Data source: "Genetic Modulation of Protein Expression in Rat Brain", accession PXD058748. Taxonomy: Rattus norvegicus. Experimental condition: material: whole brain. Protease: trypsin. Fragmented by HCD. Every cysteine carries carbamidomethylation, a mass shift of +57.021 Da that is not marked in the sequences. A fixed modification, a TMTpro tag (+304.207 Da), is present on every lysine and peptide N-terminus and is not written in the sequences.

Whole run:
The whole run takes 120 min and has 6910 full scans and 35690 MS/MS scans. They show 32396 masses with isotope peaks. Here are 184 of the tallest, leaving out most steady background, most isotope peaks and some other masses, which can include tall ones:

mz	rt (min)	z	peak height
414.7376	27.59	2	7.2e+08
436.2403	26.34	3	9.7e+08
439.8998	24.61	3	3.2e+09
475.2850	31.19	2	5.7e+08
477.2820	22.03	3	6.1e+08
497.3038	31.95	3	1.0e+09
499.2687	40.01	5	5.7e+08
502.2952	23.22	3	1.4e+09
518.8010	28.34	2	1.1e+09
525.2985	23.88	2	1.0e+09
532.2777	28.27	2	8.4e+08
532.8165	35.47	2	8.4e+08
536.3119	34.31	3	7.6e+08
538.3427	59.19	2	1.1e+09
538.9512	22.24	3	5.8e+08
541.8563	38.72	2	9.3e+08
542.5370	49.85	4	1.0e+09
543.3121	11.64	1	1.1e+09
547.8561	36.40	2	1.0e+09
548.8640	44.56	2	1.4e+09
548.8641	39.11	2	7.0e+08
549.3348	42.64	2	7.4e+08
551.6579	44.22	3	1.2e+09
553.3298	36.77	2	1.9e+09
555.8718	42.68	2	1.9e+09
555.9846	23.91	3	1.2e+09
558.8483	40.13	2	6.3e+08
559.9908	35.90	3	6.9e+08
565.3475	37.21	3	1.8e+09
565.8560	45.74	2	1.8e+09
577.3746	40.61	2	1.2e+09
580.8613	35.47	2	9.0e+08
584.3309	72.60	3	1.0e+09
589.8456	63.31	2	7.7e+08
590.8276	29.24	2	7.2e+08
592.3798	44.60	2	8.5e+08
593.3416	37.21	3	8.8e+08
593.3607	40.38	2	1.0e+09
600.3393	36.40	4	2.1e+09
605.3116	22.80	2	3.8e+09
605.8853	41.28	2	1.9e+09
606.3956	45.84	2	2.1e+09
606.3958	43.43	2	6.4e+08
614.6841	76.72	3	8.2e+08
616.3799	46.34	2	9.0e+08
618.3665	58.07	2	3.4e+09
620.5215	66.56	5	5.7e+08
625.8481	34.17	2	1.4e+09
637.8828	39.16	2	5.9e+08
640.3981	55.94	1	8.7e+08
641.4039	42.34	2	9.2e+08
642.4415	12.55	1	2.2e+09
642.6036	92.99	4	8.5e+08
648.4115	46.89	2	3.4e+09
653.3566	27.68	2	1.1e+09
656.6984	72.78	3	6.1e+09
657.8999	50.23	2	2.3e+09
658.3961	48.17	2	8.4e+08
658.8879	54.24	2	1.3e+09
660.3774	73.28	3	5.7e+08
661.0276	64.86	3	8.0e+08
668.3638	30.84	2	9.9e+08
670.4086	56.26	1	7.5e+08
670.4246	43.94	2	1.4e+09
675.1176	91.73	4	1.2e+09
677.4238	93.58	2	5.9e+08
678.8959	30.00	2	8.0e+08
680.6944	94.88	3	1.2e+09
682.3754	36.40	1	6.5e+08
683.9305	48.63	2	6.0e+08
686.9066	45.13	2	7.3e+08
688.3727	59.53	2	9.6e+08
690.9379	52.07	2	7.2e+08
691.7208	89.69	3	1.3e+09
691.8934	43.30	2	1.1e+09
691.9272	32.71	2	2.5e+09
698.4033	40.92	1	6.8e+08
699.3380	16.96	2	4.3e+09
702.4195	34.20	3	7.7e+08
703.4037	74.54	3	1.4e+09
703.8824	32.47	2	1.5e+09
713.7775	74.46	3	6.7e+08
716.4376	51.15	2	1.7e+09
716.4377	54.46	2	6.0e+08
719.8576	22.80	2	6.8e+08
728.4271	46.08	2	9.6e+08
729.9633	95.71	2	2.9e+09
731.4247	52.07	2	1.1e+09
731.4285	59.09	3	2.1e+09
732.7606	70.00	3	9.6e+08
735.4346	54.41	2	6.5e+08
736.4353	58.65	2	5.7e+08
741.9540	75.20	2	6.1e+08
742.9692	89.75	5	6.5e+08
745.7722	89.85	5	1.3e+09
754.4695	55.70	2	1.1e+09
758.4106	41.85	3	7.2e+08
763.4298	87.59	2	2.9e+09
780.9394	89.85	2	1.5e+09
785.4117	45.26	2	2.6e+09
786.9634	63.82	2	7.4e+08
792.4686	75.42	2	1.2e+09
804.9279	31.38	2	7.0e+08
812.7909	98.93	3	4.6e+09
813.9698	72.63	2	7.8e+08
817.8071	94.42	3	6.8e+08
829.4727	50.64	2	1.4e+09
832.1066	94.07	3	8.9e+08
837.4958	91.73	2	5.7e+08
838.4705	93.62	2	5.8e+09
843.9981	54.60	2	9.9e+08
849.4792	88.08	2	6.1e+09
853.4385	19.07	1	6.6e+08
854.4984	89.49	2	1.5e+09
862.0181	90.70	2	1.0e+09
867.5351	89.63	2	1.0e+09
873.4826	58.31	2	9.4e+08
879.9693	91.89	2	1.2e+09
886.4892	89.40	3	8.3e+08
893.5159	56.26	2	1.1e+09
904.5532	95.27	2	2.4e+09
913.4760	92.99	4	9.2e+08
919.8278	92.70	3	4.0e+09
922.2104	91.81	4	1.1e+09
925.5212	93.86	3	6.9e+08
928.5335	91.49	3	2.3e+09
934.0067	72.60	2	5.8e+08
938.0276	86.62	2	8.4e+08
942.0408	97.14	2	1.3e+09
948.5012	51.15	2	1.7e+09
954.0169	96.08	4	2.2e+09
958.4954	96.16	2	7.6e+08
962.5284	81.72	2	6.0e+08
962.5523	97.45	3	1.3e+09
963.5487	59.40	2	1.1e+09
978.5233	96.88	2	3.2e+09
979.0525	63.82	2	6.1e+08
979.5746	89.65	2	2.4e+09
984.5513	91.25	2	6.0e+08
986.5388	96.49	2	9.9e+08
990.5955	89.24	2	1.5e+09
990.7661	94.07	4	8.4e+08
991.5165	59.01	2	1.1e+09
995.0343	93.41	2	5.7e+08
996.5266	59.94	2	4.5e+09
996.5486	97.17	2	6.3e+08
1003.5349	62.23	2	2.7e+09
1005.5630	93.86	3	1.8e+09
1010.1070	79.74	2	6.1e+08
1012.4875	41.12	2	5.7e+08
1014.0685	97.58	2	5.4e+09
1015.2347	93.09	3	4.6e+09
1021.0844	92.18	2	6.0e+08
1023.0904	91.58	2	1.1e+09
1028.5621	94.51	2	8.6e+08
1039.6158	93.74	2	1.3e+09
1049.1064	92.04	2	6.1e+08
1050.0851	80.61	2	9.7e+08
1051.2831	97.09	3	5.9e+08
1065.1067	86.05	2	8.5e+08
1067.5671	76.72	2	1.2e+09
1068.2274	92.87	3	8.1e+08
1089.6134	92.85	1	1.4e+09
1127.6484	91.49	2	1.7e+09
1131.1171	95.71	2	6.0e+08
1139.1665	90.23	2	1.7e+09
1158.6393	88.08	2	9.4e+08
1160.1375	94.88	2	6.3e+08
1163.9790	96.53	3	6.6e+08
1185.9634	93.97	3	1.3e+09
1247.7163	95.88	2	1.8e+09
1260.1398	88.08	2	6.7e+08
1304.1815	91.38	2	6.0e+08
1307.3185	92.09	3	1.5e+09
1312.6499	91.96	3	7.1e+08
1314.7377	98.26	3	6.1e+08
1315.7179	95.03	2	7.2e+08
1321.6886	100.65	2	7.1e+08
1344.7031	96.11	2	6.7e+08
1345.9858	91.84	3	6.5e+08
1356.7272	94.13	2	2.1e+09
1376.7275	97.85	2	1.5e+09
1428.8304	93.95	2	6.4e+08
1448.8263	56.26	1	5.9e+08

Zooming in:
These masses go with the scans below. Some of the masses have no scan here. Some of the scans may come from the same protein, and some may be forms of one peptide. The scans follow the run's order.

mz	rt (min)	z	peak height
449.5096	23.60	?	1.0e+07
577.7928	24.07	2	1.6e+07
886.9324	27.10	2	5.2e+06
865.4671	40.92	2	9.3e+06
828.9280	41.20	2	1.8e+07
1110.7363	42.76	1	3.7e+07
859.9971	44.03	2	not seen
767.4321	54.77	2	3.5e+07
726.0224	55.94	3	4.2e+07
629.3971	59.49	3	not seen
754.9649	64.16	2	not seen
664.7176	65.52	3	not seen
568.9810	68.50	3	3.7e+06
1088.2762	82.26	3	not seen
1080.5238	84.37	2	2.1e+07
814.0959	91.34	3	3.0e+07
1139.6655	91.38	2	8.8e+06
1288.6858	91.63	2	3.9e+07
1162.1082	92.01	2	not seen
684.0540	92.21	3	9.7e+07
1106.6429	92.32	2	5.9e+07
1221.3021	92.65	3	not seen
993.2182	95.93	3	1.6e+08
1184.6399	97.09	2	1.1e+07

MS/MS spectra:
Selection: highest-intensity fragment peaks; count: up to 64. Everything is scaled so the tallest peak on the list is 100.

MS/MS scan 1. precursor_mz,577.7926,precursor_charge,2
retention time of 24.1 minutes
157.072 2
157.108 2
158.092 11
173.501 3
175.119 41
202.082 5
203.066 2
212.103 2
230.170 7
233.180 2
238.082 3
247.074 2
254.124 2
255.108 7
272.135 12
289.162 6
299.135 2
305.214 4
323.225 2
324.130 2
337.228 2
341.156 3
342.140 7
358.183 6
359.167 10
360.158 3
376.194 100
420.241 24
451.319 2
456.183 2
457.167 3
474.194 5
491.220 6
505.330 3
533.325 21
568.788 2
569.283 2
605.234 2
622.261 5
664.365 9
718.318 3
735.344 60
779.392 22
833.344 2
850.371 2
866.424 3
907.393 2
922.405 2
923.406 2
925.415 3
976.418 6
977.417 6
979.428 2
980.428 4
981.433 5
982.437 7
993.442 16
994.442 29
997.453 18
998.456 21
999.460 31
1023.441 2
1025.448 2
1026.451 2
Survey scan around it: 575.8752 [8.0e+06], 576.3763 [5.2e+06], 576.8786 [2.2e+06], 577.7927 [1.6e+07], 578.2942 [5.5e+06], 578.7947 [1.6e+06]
Proposed sequence: DLMDSNR, probability 99%
Source protein: Ras-specific guanine nucleotide-releasing factor 1 (Rasgrf1, P28818)
Annotation: 175.119 [y1], 289.162 [y2], 376.194 [y3], 491.220 [y4], 622.261 [y5], 735.344 [y6], 420.241 [b1], 533.325 [b2], 664.365 [b3], 779.392 [b4], 866.424 [b5], 157.108 [y1-H2O], 158.092 [y1-NH3], 272.135 [y2-NH3], 358.183 [y3-H2O], 359.167 [y3-NH3], 474.194 [y4-NH3], 605.234 [y5-NH3], 718.318 [y6-NH3], 505.330 [a2], 568.788 [p-H2O(2+)], 569.283 [p-NH3(2+)], 202.082 [int. SN], 203.066 [int. DS], 247.074 [int. MD], 360.158 [int. LMD], 305.214 [intact tag]

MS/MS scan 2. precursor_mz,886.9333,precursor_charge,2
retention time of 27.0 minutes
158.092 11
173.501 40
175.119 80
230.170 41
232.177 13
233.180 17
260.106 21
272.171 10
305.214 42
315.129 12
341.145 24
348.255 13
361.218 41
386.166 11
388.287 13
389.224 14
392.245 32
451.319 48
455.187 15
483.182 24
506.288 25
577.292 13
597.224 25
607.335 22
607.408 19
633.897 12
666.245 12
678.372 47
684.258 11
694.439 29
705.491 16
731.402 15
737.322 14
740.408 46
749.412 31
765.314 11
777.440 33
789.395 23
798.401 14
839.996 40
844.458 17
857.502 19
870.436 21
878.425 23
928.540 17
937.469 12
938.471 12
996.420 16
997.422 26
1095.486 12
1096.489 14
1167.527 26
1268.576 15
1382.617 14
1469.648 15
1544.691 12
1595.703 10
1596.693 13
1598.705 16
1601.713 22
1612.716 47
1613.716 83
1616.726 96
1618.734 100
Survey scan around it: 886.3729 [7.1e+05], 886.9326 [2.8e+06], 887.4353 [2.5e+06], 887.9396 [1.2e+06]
Proposed sequence: SNTAVCVCSESVR, probability 99%
Source protein: Rho GTPase-activating protein 21 (Arhgap21, A0A8I6GDA1)
Annotation: 175.119 [y1], 361.218 [y3], 577.292 [y5], 737.322 [y6], 996.420 [y8], 1095.486 [y9], 392.245 [b1], 506.288 [b2], 607.335 [b3], 678.372 [b4], 777.440 [b5], 937.469 [b6], 158.092 [y1-NH3], 878.425 [p-NH3(2+)], 305.214 [intact tag], 938.471 [b6 M+1], 1096.489 [y9 M+1]

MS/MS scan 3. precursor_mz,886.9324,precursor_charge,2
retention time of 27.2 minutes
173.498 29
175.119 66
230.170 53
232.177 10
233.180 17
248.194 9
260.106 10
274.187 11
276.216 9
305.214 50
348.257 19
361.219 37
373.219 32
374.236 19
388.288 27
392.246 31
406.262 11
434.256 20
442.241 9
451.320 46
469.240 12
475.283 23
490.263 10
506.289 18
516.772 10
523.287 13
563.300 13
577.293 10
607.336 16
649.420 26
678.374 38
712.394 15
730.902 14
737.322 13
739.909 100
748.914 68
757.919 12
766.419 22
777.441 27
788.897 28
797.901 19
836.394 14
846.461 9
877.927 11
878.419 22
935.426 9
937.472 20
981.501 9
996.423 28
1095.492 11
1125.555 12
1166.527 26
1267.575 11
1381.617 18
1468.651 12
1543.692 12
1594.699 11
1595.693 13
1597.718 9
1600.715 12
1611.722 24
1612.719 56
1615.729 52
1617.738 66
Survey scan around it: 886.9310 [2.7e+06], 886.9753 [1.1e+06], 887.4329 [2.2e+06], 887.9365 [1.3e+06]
Same precursor as scan 2 and at about the same time. The peaks in common include scan 2's b5, b6, y1, y3, y5, y6, y8 and y9.
Proposed sequence: SNTAVCVCSESVR, probability 99%
Source protein: Rho GTPase-activating protein 21 (Arhgap21, A0A8I6GDA1)
Annotation: 175.119 [y1], 274.187 [y2], 361.219 [y3], 490.263 [y4], 577.293 [y5], 737.322 [y6], 836.394 [y7], 996.423 [y8], 1095.492 [y9], 1166.527 [y10], 1267.575 [y11], 1381.617 [y12], 392.246 [b1], 506.289 [b2], 607.336 [b3], 678.374 [b4], 777.441 [b5], 937.472 [b6], 877.927 [p-H2O(2+)], 878.419 [p-NH3(2+)], 305.214 [intact tag]

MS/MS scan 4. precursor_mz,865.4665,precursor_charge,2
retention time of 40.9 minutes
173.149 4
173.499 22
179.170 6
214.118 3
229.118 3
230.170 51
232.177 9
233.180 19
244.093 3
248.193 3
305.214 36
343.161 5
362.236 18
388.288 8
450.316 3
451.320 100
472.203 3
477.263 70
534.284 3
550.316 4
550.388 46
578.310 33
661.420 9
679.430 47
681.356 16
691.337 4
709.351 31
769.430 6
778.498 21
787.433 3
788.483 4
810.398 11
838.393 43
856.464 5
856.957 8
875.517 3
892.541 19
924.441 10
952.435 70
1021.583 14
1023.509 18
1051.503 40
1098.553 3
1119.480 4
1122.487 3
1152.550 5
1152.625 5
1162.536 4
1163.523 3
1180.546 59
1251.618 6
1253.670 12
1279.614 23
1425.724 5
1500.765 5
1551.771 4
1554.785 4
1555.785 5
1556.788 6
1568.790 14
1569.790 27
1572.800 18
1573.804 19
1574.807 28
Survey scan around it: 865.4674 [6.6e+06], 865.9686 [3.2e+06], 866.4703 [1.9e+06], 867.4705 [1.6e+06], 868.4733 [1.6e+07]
Proposed sequence: GDTMENVEVK, probability 99%
Source protein: Neurabin-1 (Ppp1r9a, O35867)
Annotation: 451.320 [y1], 550.388 [y2], 679.430 [y3], 778.498 [y4], 892.541 [y5], 1021.583 [y6], 1152.625 [y7], 1253.670 [y8], 362.236 [b1], 477.263 [b2], 578.310 [b3], 709.351 [b4], 838.393 [b5], 952.435 [b6], 1051.503 [b7], 1180.546 [b8], 1279.614 [b9], 661.420 [y3-H2O], 875.517 [y5-NH3], 691.337 [b4-H2O], 1162.536 [b8-H2O], 1163.523 [b8-NH3], 550.316 [a3], 681.356 [a4], 810.398 [a5], 924.441 [a6], 1023.509 [a7], 1152.550 [a8], 1251.618 [a9], 856.464 [p-H2O(2+)], 856.957 [p-NH3(2+)], 214.118 [int. NV], 229.118 [int. VE], 244.093 [int. EN], 343.161 [int. ENV], 472.203 [int. ENVE], 305.214 [intact tag]

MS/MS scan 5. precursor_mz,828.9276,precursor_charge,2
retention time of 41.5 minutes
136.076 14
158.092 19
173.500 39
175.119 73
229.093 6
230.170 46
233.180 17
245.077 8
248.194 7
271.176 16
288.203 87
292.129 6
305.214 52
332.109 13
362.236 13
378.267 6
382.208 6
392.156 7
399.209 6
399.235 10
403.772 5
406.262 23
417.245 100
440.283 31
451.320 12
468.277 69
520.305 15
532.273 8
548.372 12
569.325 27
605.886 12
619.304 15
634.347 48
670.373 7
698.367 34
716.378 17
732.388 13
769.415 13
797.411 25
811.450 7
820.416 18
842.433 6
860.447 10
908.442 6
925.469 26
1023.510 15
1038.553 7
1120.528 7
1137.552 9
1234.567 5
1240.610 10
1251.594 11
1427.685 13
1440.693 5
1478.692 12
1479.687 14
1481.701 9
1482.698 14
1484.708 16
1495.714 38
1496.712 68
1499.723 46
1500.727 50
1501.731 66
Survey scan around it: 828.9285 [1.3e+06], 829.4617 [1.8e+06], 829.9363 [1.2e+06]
Proposed sequence: TNNYQLSDELR, probability 99%
Source protein: GRIP1-associated protein 1 (Gripap1, Q9JHZ4)
Annotation: 175.119 [y1], 288.203 [y2], 417.245 [y3], 532.273 [y4], 619.304 [y5], 732.388 [y6], 860.447 [y7], 1023.510 [y8], 1137.552 [y9], 1251.594 [y10], 406.262 [b1], 520.305 [b2], 634.347 [b3], 797.411 [b4], 925.469 [b5], 1038.553 [b6], 1240.610 [b8], 158.092 [y1-NH3], 271.176 [y2-NH3], 399.235 [y3-H2O], 842.433 [y7-H2O], 1120.528 [y9-NH3], 1234.567 [y10-NH3], 908.442 [b5-NH3], 378.267 [a1], 769.415 [a4], 820.416 [p-NH3(2+)], 229.093 [int. NN], 245.077 [int. DE], 292.129 [int. YQ], 332.109 [int. SDE], 392.156 [int. NNY], 136.076 [Y immonium], 305.214 [intact tag]

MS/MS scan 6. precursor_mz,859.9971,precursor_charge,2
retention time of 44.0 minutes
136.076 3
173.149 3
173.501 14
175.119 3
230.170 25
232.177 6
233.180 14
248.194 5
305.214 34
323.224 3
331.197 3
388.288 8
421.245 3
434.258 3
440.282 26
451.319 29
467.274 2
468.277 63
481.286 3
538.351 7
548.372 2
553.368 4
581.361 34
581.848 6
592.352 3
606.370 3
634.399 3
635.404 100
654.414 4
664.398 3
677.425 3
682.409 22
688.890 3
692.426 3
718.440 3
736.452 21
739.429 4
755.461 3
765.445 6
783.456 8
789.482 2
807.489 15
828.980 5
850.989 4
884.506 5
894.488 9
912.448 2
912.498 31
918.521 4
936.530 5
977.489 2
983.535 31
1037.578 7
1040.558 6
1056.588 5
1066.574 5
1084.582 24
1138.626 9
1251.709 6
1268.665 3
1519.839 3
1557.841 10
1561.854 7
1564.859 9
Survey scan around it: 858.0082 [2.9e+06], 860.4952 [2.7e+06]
Proposed sequence: YLTTEATPSK, probability 99%
Source protein: Leukemia inhibitory factor receptor (Lifr, O70535)
Annotation: 451.319 [y1], 538.351 [y2], 635.404 [y3], 736.452 [y4], 807.489 [y5], 936.530 [y6], 1037.578 [y7], 1138.626 [y8], 1251.709 [y9], 468.277 [b1], 581.361 [b2], 682.409 [b3], 783.456 [b4], 912.498 [b5], 983.535 [b6], 1084.582 [b7], 1268.665 [b9], 718.440 [y4-H2O], 789.482 [y5-H2O], 918.521 [y6-H2O], 664.398 [b3-H2O], 765.445 [b4-H2O], 894.488 [b5-H2O], 1066.574 [b7-H2O], 440.282 [a1], 553.368 [a2], 654.414 [a3], 755.461 [a4], 884.506 [a5], 1056.588 [a7], 850.989 [p-H2O(2+)], 136.076 [Y immonium], 305.214 [intact tag]

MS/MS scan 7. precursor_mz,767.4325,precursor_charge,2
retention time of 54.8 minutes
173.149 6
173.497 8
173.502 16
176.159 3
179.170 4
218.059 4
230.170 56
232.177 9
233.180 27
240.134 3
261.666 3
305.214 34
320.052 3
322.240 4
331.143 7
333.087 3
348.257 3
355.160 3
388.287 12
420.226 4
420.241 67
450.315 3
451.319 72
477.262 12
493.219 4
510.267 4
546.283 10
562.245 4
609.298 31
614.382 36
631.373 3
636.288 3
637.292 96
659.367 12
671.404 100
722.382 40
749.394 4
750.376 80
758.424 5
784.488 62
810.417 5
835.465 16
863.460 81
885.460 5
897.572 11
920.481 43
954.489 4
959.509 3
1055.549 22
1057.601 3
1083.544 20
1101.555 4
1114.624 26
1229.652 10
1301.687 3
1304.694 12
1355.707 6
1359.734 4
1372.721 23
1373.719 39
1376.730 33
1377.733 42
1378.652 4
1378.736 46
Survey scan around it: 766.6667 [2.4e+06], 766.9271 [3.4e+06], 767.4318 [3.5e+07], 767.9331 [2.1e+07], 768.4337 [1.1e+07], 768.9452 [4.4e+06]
Proposed sequence: DGCILGYK, probability 99%
Source protein: Sortilin (Sort1, O54861)
Annotation: 451.319 [y1], 614.382 [y2], 671.404 [y3], 784.488 [y4], 897.572 [y5], 1057.601 [y6], 1114.624 [y7], 420.241 [b1], 477.262 [b2], 637.292 [b3], 750.376 [b4], 863.460 [b5], 920.481 [b6], 1083.544 [b7], 609.298 [a3], 722.382 [a4], 835.465 [a5], 1055.549 [a7], 758.424 [p-H2O(2+)], 218.059 [int. GC], 331.143 [int. GCI], 305.214 [intact tag]

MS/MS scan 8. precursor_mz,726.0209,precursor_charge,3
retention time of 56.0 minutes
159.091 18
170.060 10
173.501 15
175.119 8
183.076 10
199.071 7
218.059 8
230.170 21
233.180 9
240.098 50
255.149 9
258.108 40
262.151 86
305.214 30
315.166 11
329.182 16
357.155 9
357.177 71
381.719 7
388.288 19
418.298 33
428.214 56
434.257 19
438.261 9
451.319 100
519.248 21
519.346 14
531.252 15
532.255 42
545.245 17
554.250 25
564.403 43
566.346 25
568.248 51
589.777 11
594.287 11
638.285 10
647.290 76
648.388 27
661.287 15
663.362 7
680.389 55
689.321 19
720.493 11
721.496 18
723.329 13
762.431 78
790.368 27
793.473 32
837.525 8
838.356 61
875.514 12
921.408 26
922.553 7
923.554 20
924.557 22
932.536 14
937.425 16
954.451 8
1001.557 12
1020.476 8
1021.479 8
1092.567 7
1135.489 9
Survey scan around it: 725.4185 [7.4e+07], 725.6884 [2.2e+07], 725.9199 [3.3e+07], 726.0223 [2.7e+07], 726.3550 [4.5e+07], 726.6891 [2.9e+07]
Proposed sequence: ITENIGCVM(ox)TGMTADSR, probability 85%
Source protein: Proteasome subunit alpha type-6 (Psma6, P60901)
Annotation: 175.119 [y1], 262.151 [y2], 418.298 [b1], 519.346 [b2], 648.388 [b3], 762.431 [b4], 875.514 [b5], 932.536 [b6], 1092.567 [b7], 531.252 [y5-H2O], 921.408 [y9-CH4SO], 1020.476 [y10-CH4SO], 357.177 [int. ENI], 305.214 [intact tag], 1021.479 [y10-CH4SO M+1]

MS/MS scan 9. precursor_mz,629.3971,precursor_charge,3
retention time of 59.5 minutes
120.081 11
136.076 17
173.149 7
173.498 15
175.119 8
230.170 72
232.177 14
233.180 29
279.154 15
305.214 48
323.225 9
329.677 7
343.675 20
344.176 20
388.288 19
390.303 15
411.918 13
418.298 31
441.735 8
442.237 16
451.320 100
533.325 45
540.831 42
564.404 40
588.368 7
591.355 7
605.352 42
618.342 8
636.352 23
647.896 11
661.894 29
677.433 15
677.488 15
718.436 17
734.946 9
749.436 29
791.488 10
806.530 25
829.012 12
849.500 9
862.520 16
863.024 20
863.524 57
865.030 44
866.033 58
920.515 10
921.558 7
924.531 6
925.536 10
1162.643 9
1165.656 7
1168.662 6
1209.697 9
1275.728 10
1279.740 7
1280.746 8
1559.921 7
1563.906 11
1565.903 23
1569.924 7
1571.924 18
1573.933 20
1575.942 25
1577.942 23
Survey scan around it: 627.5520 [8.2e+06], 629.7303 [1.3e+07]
Proposed sequence: LDKDEIIK, probability 99%
Source protein: Cytoskeleton-associated protein 5 (Ckap5, A0A8I6ALB1)
Annotation: 451.320 [y1], 564.404 [y2], 677.488 [y3], 806.530 [y4], 921.558 [y5], 677.433 [y6(2+)], 734.946 [y7(2+)], 418.298 [b1], 533.325 [b2], 540.831 [b4(2+)], 1209.697 [b5], 605.352 [b5(2+)], 661.894 [b6(2+)], 718.436 [b7(2+)], 390.303 [a1], 305.214 [intact tag]

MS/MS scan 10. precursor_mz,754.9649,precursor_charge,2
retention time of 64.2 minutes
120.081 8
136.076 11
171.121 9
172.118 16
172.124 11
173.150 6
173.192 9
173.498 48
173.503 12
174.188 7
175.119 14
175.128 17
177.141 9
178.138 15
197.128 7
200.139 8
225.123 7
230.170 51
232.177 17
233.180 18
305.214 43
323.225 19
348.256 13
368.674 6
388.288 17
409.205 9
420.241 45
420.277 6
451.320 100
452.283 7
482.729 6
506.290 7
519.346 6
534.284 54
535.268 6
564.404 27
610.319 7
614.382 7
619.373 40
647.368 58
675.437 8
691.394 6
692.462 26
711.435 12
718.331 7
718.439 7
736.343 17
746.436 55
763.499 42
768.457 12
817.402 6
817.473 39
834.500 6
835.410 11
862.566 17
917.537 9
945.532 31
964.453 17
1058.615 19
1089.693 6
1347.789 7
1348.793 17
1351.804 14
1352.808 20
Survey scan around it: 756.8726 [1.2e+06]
Proposed sequence: DNIVAQLK, probability 99%
Source protein: Interferon regulatory factor 6 (Predicted) (Irf6, A6JH20)
Annotation: 451.320 [y1], 564.404 [y2], 692.462 [y3], 763.499 [y4], 862.566 [y5], 1089.693 [y7], 420.241 [b1], 534.284 [b2], 647.368 [b3], 746.436 [b4], 817.473 [b5], 945.532 [b6], 1058.615 [b7], 675.437 [y3-NH3], 506.290 [a2], 619.373 [a3], 718.439 [a4], 917.537 [a6], 305.214 [intact tag]

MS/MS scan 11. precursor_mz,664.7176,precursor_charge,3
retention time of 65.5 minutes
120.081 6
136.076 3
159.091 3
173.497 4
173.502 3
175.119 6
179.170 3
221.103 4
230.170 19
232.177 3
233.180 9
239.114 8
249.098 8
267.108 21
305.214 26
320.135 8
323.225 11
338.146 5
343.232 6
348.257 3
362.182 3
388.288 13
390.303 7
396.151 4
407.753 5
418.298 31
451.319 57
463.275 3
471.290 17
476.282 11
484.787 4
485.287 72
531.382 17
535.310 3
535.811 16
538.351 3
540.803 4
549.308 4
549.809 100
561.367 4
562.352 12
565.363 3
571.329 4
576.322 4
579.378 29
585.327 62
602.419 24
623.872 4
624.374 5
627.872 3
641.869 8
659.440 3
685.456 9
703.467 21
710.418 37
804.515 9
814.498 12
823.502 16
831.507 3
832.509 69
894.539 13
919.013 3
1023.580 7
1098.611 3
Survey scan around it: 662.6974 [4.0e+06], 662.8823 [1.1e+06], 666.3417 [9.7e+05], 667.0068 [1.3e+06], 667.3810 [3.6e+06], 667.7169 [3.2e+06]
Proposed sequence: ILATEHEALMQK, probability 99%
Source protein: Ras-specific guanine nucleotide-releasing factor 1 (Rasgrf1, P28818)
Annotation: 451.319 [y1], 579.378 [y2], 710.418 [y3], 823.502 [y4], 894.539 [y5], 1023.580 [y6], 418.298 [b1], 531.382 [b2], 602.419 [b3], 703.467 [b4], 832.509 [b5], 485.287 [b6(2+)], 1098.611 [b7], 549.809 [b7(2+)], 585.327 [b8(2+)], 641.869 [b9(2+)], 561.367 [y2-H2O], 562.352 [y2-NH3], 685.456 [b4-H2O], 814.498 [b5-H2O], 476.282 [b6-H2O(2+)], 540.803 [b7-H2O(2+)], 576.322 [b8-H2O(2+)], 390.303 [a1], 804.515 [a5], 239.114 [int. EH-CO], 249.098 [int. EH-H2O], 267.108 [int. EH], 320.135 [int. HEA-H2O], 338.146 [int. HEA], 396.151 [int. EHE], 305.214 [intact tag]

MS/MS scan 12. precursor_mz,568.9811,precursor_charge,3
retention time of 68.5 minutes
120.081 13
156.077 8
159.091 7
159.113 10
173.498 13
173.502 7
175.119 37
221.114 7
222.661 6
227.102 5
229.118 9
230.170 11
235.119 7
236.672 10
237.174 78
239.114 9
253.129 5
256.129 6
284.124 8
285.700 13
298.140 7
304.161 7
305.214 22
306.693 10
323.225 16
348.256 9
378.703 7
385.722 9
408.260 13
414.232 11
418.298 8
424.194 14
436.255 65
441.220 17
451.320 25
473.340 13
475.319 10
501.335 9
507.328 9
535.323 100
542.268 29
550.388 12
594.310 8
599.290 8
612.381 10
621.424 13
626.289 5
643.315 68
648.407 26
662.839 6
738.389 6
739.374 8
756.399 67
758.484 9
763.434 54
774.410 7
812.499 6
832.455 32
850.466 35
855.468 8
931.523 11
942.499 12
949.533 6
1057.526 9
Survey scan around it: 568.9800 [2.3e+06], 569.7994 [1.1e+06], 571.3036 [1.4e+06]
Proposed sequence: MVLDSVLTTHER, probability 99%
Source protein: Mitochondrial ribosomal protein L48 (Mrpl48, A0ABK0LPD6)
Annotation: 175.119 [y1], 304.161 [y2], 441.220 [y3], 221.114 [y3(2+)], 542.268 [y4], 643.315 [y5], 756.399 [y6], 378.703 [y6(2+)], 855.468 [y7], 942.499 [y8], 1057.526 [y9], 436.255 [b1], 535.323 [b2], 648.407 [b3], 763.434 [b4], 850.466 [b5], 949.533 [b6], 424.194 [y3-NH3], 626.289 [y5-NH3], 738.389 [y6-H2O], 739.374 [y6-NH3], 832.455 [b5-H2O], 931.523 [b6-H2O], 408.260 [a1], 507.328 [a2], 229.118 [int. LD], 239.114 [int. TH], 305.214 [intact tag]

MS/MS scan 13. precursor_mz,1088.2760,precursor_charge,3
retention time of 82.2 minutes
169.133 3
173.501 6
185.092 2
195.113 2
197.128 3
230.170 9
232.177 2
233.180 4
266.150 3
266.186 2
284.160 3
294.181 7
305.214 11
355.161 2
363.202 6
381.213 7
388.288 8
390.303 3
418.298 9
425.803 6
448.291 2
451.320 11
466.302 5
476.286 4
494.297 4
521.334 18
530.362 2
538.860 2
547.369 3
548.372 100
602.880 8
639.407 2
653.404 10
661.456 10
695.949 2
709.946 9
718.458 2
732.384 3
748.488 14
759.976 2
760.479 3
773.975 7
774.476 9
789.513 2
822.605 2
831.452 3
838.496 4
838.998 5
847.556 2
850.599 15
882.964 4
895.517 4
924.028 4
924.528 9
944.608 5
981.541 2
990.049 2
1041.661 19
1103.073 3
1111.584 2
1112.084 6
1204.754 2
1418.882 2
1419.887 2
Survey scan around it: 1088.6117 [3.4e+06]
Proposed sequence: LKPQETLQENGMEDPPVSLPK, probability 99%
Source protein: Nucleolar protein 56 (Nop56, F7FCF9)
Annotation: 451.320 [y1], 548.372 [y2], 661.456 [y3], 748.488 [y4], 847.556 [y5], 944.608 [y6], 1041.661 [y7], 521.334 [y7(2+)], 418.298 [b1], 850.599 [b2], 425.803 [b2(2+)], 1204.754 [b5], 602.880 [b5(2+)], 653.404 [b6(2+)], 1418.882 [b7], 709.946 [b7(2+)], 773.975 [b8(2+)], 838.496 [b9(2+)], 895.517 [b10(2+)], 924.028 [b11(2+)], 1111.584 [b14(2+)], 530.362 [y2-H2O], 1103.073 [b14-NH3(2+)], 390.303 [a1], 822.605 [a2], 169.133 [int. PV-CO], 195.113 [int. PP], 197.128 [int. PV], 266.150 [int. PVS-H2O], 284.160 [int. PVS], 294.181 [int. PPV], 355.161 [int. PQE], 381.213 [int. PPVS], 494.297 [int. PPVSL], 305.214 [intact tag], 774.476 [b8(2+) M+1], 838.998 [b9(2+) M+1], 1419.887 [b7 M+1]

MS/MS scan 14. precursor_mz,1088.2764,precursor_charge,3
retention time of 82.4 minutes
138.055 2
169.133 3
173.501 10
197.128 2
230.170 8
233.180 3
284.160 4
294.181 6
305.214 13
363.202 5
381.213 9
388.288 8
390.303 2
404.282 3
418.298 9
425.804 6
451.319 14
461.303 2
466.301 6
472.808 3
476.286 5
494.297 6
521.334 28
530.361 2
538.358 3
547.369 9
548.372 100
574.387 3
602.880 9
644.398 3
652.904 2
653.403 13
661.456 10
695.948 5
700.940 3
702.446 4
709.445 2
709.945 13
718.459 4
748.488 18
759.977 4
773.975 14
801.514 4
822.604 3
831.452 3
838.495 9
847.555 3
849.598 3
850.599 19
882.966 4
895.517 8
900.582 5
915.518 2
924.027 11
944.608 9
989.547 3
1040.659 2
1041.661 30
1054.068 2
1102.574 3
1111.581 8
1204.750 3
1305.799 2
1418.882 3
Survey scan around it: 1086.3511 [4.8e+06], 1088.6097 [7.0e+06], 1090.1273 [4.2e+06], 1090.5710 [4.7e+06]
Same precursor as scan 13 and at about the same time. Recurring here: that scan's y1, y2, y3, y4, y5, y6, y7 and y7(2+).
Proposed sequence: LKPQETLQENGMEDPPVSLPK, probability 99%
Source protein: Nucleolar protein 56 (Nop56, F7FCF9)
Annotation: 451.319 [y1], 548.372 [y2], 661.456 [y3], 748.488 [y4], 847.555 [y5], 944.608 [y6], 472.808 [y6(2+)], 1041.661 [y7], 521.334 [y7(2+)], 418.298 [b1], 850.599 [b2], 425.804 [b2(2+)], 538.358 [b4(2+)], 1204.750 [b5], 602.880 [b5(2+)], 1305.799 [b6], 653.403 [b6(2+)], 1418.882 [b7], 709.945 [b7(2+)], 773.975 [b8(2+)], 838.495 [b9(2+)], 895.517 [b10(2+)], 924.027 [b11(2+)], 989.547 [b12(2+)], 1054.068 [b13(2+)], 1111.581 [b14(2+)], 530.361 [y2-H2O], 644.398 [b6-H2O(2+)], 700.940 [b7-H2O(2+)], 915.518 [b11-NH3(2+)], 1102.574 [b14-H2O(2+)], 390.303 [a1], 822.604 [a2], 169.133 [int. PV-CO], 197.128 [int. PV], 284.160 [int. PVS], 294.181 [int. PPV], 381.213 [int. PPVS], 494.297 [int. PPVSL], 305.214 [intact tag]

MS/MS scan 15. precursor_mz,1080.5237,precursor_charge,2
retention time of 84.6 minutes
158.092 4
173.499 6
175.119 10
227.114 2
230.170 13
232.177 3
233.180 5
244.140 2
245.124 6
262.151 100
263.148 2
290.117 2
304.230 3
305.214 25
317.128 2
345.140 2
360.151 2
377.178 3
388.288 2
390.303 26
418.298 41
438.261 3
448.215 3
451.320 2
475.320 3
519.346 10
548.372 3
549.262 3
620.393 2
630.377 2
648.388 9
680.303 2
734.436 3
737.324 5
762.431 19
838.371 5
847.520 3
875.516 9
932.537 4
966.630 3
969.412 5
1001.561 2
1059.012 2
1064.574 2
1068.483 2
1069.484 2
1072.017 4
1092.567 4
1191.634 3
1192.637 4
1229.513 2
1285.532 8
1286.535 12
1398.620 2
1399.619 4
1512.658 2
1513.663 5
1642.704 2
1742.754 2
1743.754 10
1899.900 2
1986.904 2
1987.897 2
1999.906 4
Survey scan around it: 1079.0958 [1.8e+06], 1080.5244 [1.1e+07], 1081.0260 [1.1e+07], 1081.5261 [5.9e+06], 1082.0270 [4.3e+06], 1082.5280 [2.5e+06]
Relative to scan 8, this peptide measures about 16.01 Da lighter. Shared peaks include that scan's b2, b3, b4, b5, b6, b7, y1 and y2.
Proposed sequence: ITENIGCVMTGMTADSR, probability 99%
Source protein: Proteasome subunit alpha type-6 (Psma6, P60901)
Annotation: 175.119 [y1], 262.151 [y2], 377.178 [y3], 448.215 [y4], 549.262 [y5], 680.303 [y6], 737.324 [y7], 838.371 [y8], 969.412 [y9], 1068.483 [y10], 1285.532 [y12], 1398.620 [y13], 1512.658 [y14], 1742.754 [y16], 418.298 [b1], 519.346 [b2], 648.388 [b3], 762.431 [b4], 875.516 [b5], 932.537 [b6], 1092.567 [b7], 1191.634 [b8], 158.092 [y1-NH3], 244.140 [y2-H2O], 245.124 [y2-NH3], 360.151 [y3-NH3], 630.377 [b3-H2O], 390.303 [a1], 620.393 [a3], 734.436 [a4], 847.520 [a5], 1064.574 [a7], 1072.017 [p-NH3(2+)], 290.117 [int. MTG], 317.128 [int. GCV], 345.140 [int. TEN], 305.214 [intact tag], 1069.484 [y10 M+1], 1192.637 [b8 M+1], 1286.535 [y12 M+1]

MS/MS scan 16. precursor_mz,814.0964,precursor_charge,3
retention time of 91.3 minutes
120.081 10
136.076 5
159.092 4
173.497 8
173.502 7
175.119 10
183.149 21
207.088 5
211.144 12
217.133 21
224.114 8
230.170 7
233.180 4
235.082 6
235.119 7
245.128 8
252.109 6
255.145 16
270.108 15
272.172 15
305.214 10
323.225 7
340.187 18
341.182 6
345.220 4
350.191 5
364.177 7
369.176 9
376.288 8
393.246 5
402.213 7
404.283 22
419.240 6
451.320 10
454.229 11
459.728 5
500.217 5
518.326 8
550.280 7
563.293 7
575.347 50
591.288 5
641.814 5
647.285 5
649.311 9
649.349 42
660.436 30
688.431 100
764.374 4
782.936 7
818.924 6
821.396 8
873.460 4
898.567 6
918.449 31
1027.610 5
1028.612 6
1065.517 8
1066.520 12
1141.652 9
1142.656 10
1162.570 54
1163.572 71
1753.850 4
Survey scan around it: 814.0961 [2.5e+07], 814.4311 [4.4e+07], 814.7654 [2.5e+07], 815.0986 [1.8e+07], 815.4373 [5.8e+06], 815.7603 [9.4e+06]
Proposed sequence: VNGLPIENHPFPGDVMFPR, probability 99%
Source protein: Neural cell adhesion molecule L1-like protein (Chl1, M0RC17)
Annotation: 175.119 [y1], 272.172 [y2], 419.240 [y3], 550.280 [y4], 649.349 [y5], 764.374 [y6], 821.396 [y7], 918.449 [y8], 459.728 [y8(2+)], 1065.517 [y9], 1162.570 [y10], 404.283 [b1], 518.326 [b2], 575.347 [b3], 688.431 [b4], 898.567 [b6], 1027.610 [b7], 1141.652 [b8], 255.145 [y2-NH3], 402.213 [y3-NH3], 376.288 [a1], 660.436 [a4], 183.149 [int. LP-CO], 211.144 [int. LP], 217.133 [int. PF-CO], 224.114 [int. NH-CO], 235.119 [int. HP], 245.128 [int. PF], 252.109 [int. NH], 270.108 [int. PGD], 340.187 [int. PIE], 369.176 [int. PGDV], 454.229 [int. PIEN], 500.217 [int. PGDVM], 591.288 [int. PIENH], 647.285 [int. PGDVMF], 120.081 [F immonium], 305.214 [intact tag], 1028.612 [b7 M+1], 1142.656 [b8 M+1], 1163.572 [y10 M+1]

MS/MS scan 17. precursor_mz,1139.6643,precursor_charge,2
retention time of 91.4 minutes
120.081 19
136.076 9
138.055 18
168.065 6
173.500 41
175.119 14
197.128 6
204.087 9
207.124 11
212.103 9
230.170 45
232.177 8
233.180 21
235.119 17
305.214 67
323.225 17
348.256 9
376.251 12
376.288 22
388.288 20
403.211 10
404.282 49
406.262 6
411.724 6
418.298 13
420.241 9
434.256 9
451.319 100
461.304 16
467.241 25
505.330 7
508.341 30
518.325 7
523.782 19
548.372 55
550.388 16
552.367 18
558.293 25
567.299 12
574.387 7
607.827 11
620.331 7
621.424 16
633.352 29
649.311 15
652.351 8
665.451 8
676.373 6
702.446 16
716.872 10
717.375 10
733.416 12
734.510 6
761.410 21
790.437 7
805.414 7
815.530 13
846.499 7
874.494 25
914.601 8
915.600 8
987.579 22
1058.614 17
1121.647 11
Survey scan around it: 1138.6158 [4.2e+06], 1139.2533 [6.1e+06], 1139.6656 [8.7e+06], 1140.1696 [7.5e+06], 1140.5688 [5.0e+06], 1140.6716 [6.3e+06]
Proposed sequence: VNDQLIAVNGESLLGK, probability 99%
Source protein: Partitioning defective 3 homolog (Pard3, Q9Z340)
Annotation: 451.319 [y1], 508.341 [y2], 621.424 [y3], 734.510 [y4], 1121.647 [y8], 404.282 [b1], 518.325 [b2], 633.352 [b3], 761.410 [b4], 874.494 [b5], 987.579 [b6], 1058.614 [b7], 376.288 [a1], 733.416 [a4], 846.499 [a5], 305.214 [intact tag]

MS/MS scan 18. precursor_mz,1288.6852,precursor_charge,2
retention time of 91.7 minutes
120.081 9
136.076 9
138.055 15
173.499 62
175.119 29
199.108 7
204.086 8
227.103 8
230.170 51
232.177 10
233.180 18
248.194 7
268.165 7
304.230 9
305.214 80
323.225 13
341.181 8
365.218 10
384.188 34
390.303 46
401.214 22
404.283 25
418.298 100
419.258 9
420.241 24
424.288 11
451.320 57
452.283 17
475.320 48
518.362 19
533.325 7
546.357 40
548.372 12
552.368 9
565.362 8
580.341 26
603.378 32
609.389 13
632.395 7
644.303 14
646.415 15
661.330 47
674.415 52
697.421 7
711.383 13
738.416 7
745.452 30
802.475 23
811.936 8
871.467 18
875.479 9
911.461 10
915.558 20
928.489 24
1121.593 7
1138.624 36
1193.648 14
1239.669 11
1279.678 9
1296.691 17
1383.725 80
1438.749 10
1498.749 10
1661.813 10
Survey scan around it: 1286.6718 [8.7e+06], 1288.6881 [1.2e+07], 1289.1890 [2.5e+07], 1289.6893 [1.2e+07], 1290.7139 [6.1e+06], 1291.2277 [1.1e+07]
Proposed sequence: LGAGAAGLYDSGTPLGPLPYPER, probability 99%
Source protein: SH3 and multiple ankyrin repeat domains protein 3 (Shank3, Q9JLU4)
Annotation: 175.119 [y1], 401.214 [y3], 661.330 [y5], 871.467 [y7], 928.489 [y8], 1138.624 [y10], 1239.669 [y11], 1296.691 [y12], 1383.725 [y13], 1498.749 [y14], 1661.813 [y15], 418.298 [b1], 475.320 [b2], 546.357 [b3], 603.378 [b4], 674.415 [b5], 745.452 [b6], 802.475 [b7], 915.558 [b8], 1193.648 [b10], 1438.749 [b13], 384.188 [y3-NH3], 644.303 [y5-NH3], 911.461 [y8-NH3], 1121.593 [y10-NH3], 390.303 [a1], 518.362 [a3], 1279.678 [p-H2O(2+)], 199.108 [int. TP], 227.103 [int. PE], 268.165 [int. PLG], 365.218 [int. PLGP], 136.076 [Y immonium], 305.214 [intact tag]

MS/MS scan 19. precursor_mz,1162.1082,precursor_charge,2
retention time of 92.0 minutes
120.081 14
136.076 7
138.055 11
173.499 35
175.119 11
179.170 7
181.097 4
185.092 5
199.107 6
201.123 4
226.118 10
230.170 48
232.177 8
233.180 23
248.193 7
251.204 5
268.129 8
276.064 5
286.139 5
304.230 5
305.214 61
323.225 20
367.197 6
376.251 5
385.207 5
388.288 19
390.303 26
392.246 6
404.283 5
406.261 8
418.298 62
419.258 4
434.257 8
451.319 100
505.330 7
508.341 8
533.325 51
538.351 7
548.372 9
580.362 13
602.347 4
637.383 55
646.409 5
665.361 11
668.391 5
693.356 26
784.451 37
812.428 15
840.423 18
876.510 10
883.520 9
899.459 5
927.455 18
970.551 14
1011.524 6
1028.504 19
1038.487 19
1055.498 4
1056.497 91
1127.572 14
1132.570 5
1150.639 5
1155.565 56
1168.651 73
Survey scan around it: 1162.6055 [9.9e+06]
Proposed sequence: IDCFSEVPTSVFGEK, probability 99%
Source protein: Nucleolar protein 56 (Nop56, F7FCF9)
Annotation: 451.319 [y1], 580.362 [y2], 637.383 [y3], 784.451 [y4], 883.520 [y5], 970.551 [y6], 1168.651 [y8], 418.298 [b1], 533.325 [b2], 693.356 [b3], 840.423 [b4], 927.455 [b5], 1056.497 [b6], 1155.565 [b7], 1150.639 [y8-H2O], 1038.487 [b6-H2O], 390.303 [a1], 505.330 [a2], 665.361 [a3], 812.428 [a4], 899.459 [a5], 1028.504 [a6], 1127.572 [a7], 181.097 [int. PT-H2O], 199.107 [int. PT], 268.129 [int. PTS-H2O], 276.064 [int. DC], 286.139 [int. PTS], 385.207 [int. VPTS], 120.081 [F immonium], 305.214 [intact tag]

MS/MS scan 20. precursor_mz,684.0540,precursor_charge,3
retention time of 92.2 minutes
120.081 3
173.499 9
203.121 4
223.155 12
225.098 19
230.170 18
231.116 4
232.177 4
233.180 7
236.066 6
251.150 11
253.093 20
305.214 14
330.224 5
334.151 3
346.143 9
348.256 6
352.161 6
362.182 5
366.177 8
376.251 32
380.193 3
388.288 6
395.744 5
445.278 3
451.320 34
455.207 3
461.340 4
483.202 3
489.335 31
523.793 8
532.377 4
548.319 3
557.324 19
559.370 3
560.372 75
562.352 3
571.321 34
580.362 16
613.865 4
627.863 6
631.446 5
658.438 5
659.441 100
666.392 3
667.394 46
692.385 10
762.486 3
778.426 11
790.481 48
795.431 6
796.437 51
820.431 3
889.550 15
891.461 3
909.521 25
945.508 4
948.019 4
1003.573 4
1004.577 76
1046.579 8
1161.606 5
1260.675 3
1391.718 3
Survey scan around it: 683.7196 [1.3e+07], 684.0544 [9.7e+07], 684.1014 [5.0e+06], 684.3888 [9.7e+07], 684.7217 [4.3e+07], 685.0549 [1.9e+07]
Proposed sequence: ALAVMVDHLESEK, probability 99%
Source protein: Cytoskeleton-associated protein 5 (Ckap5, A0A8I6ALB1)
Annotation: 451.320 [y1], 580.362 [y2], 667.394 [y3], 796.437 [y4], 909.521 [y5], 1046.579 [y6], 523.793 [y6(2+)], 1161.606 [y7], 1260.675 [y8], 1391.718 [y9], 376.251 [b1], 489.335 [b2], 560.372 [b3], 659.441 [b4], 790.481 [b5], 889.550 [b6], 1004.577 [b7], 571.321 [b8(2+)], 627.863 [b9(2+)], 692.385 [b10(2+)], 562.352 [y2-H2O], 778.426 [y4-H2O], 348.256 [a1], 461.340 [a2], 532.377 [a3], 631.446 [a4], 762.486 [a5], 203.121 [int. VM-CO], 223.155 [int. HL-CO], 225.098 [int. DH-CO], 231.116 [int. VM], 251.150 [int. HL], 253.093 [int. DH], 346.143 [int. MVD], 352.161 [int. VDH], 362.182 [int. HLE-H2O], 366.177 [int. DHL], 380.193 [int. HLE], 483.202 [int. MVDH], 305.214 [intact tag]

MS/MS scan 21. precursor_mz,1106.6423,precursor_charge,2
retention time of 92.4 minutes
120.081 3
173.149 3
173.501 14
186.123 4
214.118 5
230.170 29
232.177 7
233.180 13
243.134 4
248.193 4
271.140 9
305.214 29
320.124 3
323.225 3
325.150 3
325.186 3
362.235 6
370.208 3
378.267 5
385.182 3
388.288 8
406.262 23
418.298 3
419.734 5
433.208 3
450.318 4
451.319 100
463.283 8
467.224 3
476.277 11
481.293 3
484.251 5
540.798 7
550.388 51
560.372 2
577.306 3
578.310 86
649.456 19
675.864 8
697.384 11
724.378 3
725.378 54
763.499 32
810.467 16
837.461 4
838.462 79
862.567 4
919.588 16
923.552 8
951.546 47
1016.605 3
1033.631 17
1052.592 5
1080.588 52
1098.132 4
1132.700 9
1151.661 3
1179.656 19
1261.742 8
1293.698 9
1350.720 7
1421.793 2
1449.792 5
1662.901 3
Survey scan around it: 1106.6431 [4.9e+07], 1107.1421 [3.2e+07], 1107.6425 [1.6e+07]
Proposed sequence: TGDFLIEVNGVNVVK, probability 99%
Source protein: SH3 and multiple ankyrin repeat domains protein 3 (Shank3, Q9JLU4)
Annotation: 451.319 [y1], 550.388 [y2], 649.456 [y3], 763.499 [y4], 862.567 [y5], 919.588 [y6], 1033.631 [y7], 1132.700 [y8], 1261.742 [y9], 406.262 [b1], 463.283 [b2], 578.310 [b3], 725.378 [b4], 838.462 [b5], 951.546 [b6], 1080.588 [b7], 1179.656 [b8], 1293.698 [b9], 1350.720 [b10], 1449.792 [b11], 1662.901 [b13], 1016.605 [y7-NH3], 378.267 [a1], 697.384 [a4], 810.467 [a5], 923.552 [a6], 1052.592 [a7], 1151.661 [a8], 1421.793 [a11], 1098.132 [p-NH3(2+)], 186.123 [int. VN-CO], 214.118 [int. VN], 243.134 [int. IE], 271.140 [int. VNG], 320.124 [int. GDF], 370.208 [int. VNGV], 385.182 [int. NGVN], 433.208 [int. GDFL], 120.081 [F immonium], 305.214 [intact tag]

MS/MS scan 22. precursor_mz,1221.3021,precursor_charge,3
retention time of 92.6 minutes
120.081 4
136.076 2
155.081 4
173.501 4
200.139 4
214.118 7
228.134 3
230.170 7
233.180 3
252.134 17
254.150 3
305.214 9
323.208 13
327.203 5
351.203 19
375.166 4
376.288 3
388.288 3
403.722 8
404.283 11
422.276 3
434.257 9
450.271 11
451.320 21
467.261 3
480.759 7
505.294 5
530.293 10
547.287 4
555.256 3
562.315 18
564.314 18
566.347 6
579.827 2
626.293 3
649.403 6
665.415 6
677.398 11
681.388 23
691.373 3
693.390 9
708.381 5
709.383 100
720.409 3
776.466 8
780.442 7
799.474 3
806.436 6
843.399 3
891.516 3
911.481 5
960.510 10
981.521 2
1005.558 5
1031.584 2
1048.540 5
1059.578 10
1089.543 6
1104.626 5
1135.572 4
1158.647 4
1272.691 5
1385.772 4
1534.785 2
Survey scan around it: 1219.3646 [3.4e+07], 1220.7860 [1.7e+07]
Proposed sequence: EAGFPPGVVNIVPGYGPTAGAAISSHMDVDK, probability 90%
Source protein: Aldehyde dehydrogenase 1A1 (Aldh1a1, P51647)
Annotation: 451.320 [y1], 566.347 [y2], 665.415 [y3], 780.442 [y4], 911.481 [y5], 1048.540 [y6], 1135.572 [y7], 1534.785 [y12], 1089.543 [y19(2+)], 434.257 [b1], 505.294 [b2], 562.315 [b3], 709.383 [b4], 806.436 [b5], 960.510 [b7], 1059.578 [b8], 1158.647 [b9], 1272.691 [b10], 1385.772 [b11], 691.373 [b4-H2O], 681.388 [a4], 1031.584 [a8], 155.081 [int. PG], 200.139 [int. NI-CO], 214.118 [int. VN], 228.134 [int. NI], 252.134 [int. PPG], 254.150 [int. PGV], 327.203 [int. VNI], 351.203 [int. PPGV], 375.166 [int. PGYG], 450.271 [int. PPGVV], 467.261 [int. PGVVN], 564.314 [int. PPGVVN], 120.081 [F immonium], 136.076 [Y immonium], 305.214 [intact tag]

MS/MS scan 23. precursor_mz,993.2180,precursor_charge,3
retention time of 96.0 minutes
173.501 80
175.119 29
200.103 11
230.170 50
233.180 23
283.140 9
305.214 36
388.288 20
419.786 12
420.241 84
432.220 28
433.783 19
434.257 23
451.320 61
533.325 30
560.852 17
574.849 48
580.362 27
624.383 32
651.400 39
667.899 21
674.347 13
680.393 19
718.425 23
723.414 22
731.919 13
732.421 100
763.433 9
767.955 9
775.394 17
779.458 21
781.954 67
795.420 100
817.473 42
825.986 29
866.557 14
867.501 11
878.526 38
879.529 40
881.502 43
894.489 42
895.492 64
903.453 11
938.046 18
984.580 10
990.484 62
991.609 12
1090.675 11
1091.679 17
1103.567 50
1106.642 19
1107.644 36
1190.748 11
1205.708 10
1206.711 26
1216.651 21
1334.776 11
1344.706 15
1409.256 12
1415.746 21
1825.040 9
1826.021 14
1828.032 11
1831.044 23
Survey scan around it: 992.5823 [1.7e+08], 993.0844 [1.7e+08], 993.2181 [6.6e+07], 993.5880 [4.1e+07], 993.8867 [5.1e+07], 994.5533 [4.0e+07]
Proposed sequence: EKPGQVSEVAQLISQTLEQER, probability 99%
Source protein: Neurabin-1 (Ppp1r9a, O35867)
Annotation: 175.119 [y1], 432.220 [y3], 674.347 [y5], 775.394 [y6], 903.453 [y7], 990.484 [y8], 1103.567 [y9], 1216.651 [y10], 1344.706 [y11], 1415.746 [y12], 434.257 [b1], 866.557 [b2], 433.783 [b2(2+)], 574.849 [b5(2+)], 624.383 [b6(2+)], 667.899 [b7(2+)], 732.421 [b8(2+)], 781.954 [b9(2+)], 817.473 [b10(2+)], 881.502 [b11(2+)], 938.046 [b12(2+)], 723.414 [b8-H2O(2+)], 283.140 [int. PGQ], 305.214 [intact tag]

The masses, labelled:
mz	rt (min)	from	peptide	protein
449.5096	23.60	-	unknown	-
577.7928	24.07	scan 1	DLMDSNR	Rasgrf1
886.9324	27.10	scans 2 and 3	SNTAVCVCSESVR	Arhgap21
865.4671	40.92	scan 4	GDTMENVEVK	Ppp1r9a
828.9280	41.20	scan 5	TNNYQLSDELR	Gripap1
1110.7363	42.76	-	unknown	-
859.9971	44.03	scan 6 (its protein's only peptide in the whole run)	YLTTEATPSK	Lifr (rests on one peptide)
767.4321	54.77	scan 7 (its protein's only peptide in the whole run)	DGCILGYK	Sort1 (rests on one peptide)
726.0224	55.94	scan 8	ITENIGCVM(ox)TGMTADSR	Psma6
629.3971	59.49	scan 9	LDKDEIIK	Ckap5
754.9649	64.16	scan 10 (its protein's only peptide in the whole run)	DNIVAQLK	Irf6 (rests on one peptide)
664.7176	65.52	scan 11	ILATEHEALMQK	Rasgrf1
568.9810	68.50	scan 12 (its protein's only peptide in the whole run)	MVLDSVLTTHER	Mrpl48 (rests on one peptide)
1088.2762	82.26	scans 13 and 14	LKPQETLQENGMEDPPVSLPK	Nop56
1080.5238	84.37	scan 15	ITENIGCVMTGMTADSR	Psma6
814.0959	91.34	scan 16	VNGLPIENHPFPGDVMFPR	Chl1
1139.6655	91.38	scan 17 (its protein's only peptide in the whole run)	VNDQLIAVNGESLLGK	Pard3 (rests on one peptide)
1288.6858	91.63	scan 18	LGAGAAGLYDSGTPLGPLPYPER	Shank3
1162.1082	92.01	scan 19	IDCFSEVPTSVFGEK	Nop56
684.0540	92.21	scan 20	ALAVMVDHLESEK	Ckap5
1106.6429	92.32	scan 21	TGDFLIEVNGVNVVK	Shank3
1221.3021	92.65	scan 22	EAGFPPGVVNIVPGYGPTAGAAISSHMDVDK	Aldh1a1
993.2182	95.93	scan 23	EKPGQVSEVAQLISQTLEQER	Ppp1r9a
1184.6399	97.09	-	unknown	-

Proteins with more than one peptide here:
- Scans 1 and 11: 2 peptides of Ras-specific guanine nucleotide-releasing factor 1 (Rasgrf1, P28818). These scans cover residues 131-142 and 862-868 of its 1244 residues.
- Scans 4 and 23: 2 peptides of Neurabin-1 (Ppp1r9a, O35867). These scans cover residues 592-612 and 848-857 of its 1095 residues.
- Scans 9 and 20: 2 peptides of Cytoskeleton-associated protein 5 (Ckap5, A0A8I6ALB1). These scans cover residues 1223-1235 and 1613-1620 of its 2040 residues.
- Scans 13, 14 and 19: 2 peptides of Nucleolar protein 56 (Nop56, F7FCF9). These scans cover residues 382-396 and 483-503 of its 588 residues.
- Scans 18 and 21: 2 peptides of SH3 and multiple ankyrin repeat domains protein 3 (Shank3, Q9JLU4). These scans cover residues 625-639 and 863-885 of its 1740 residues.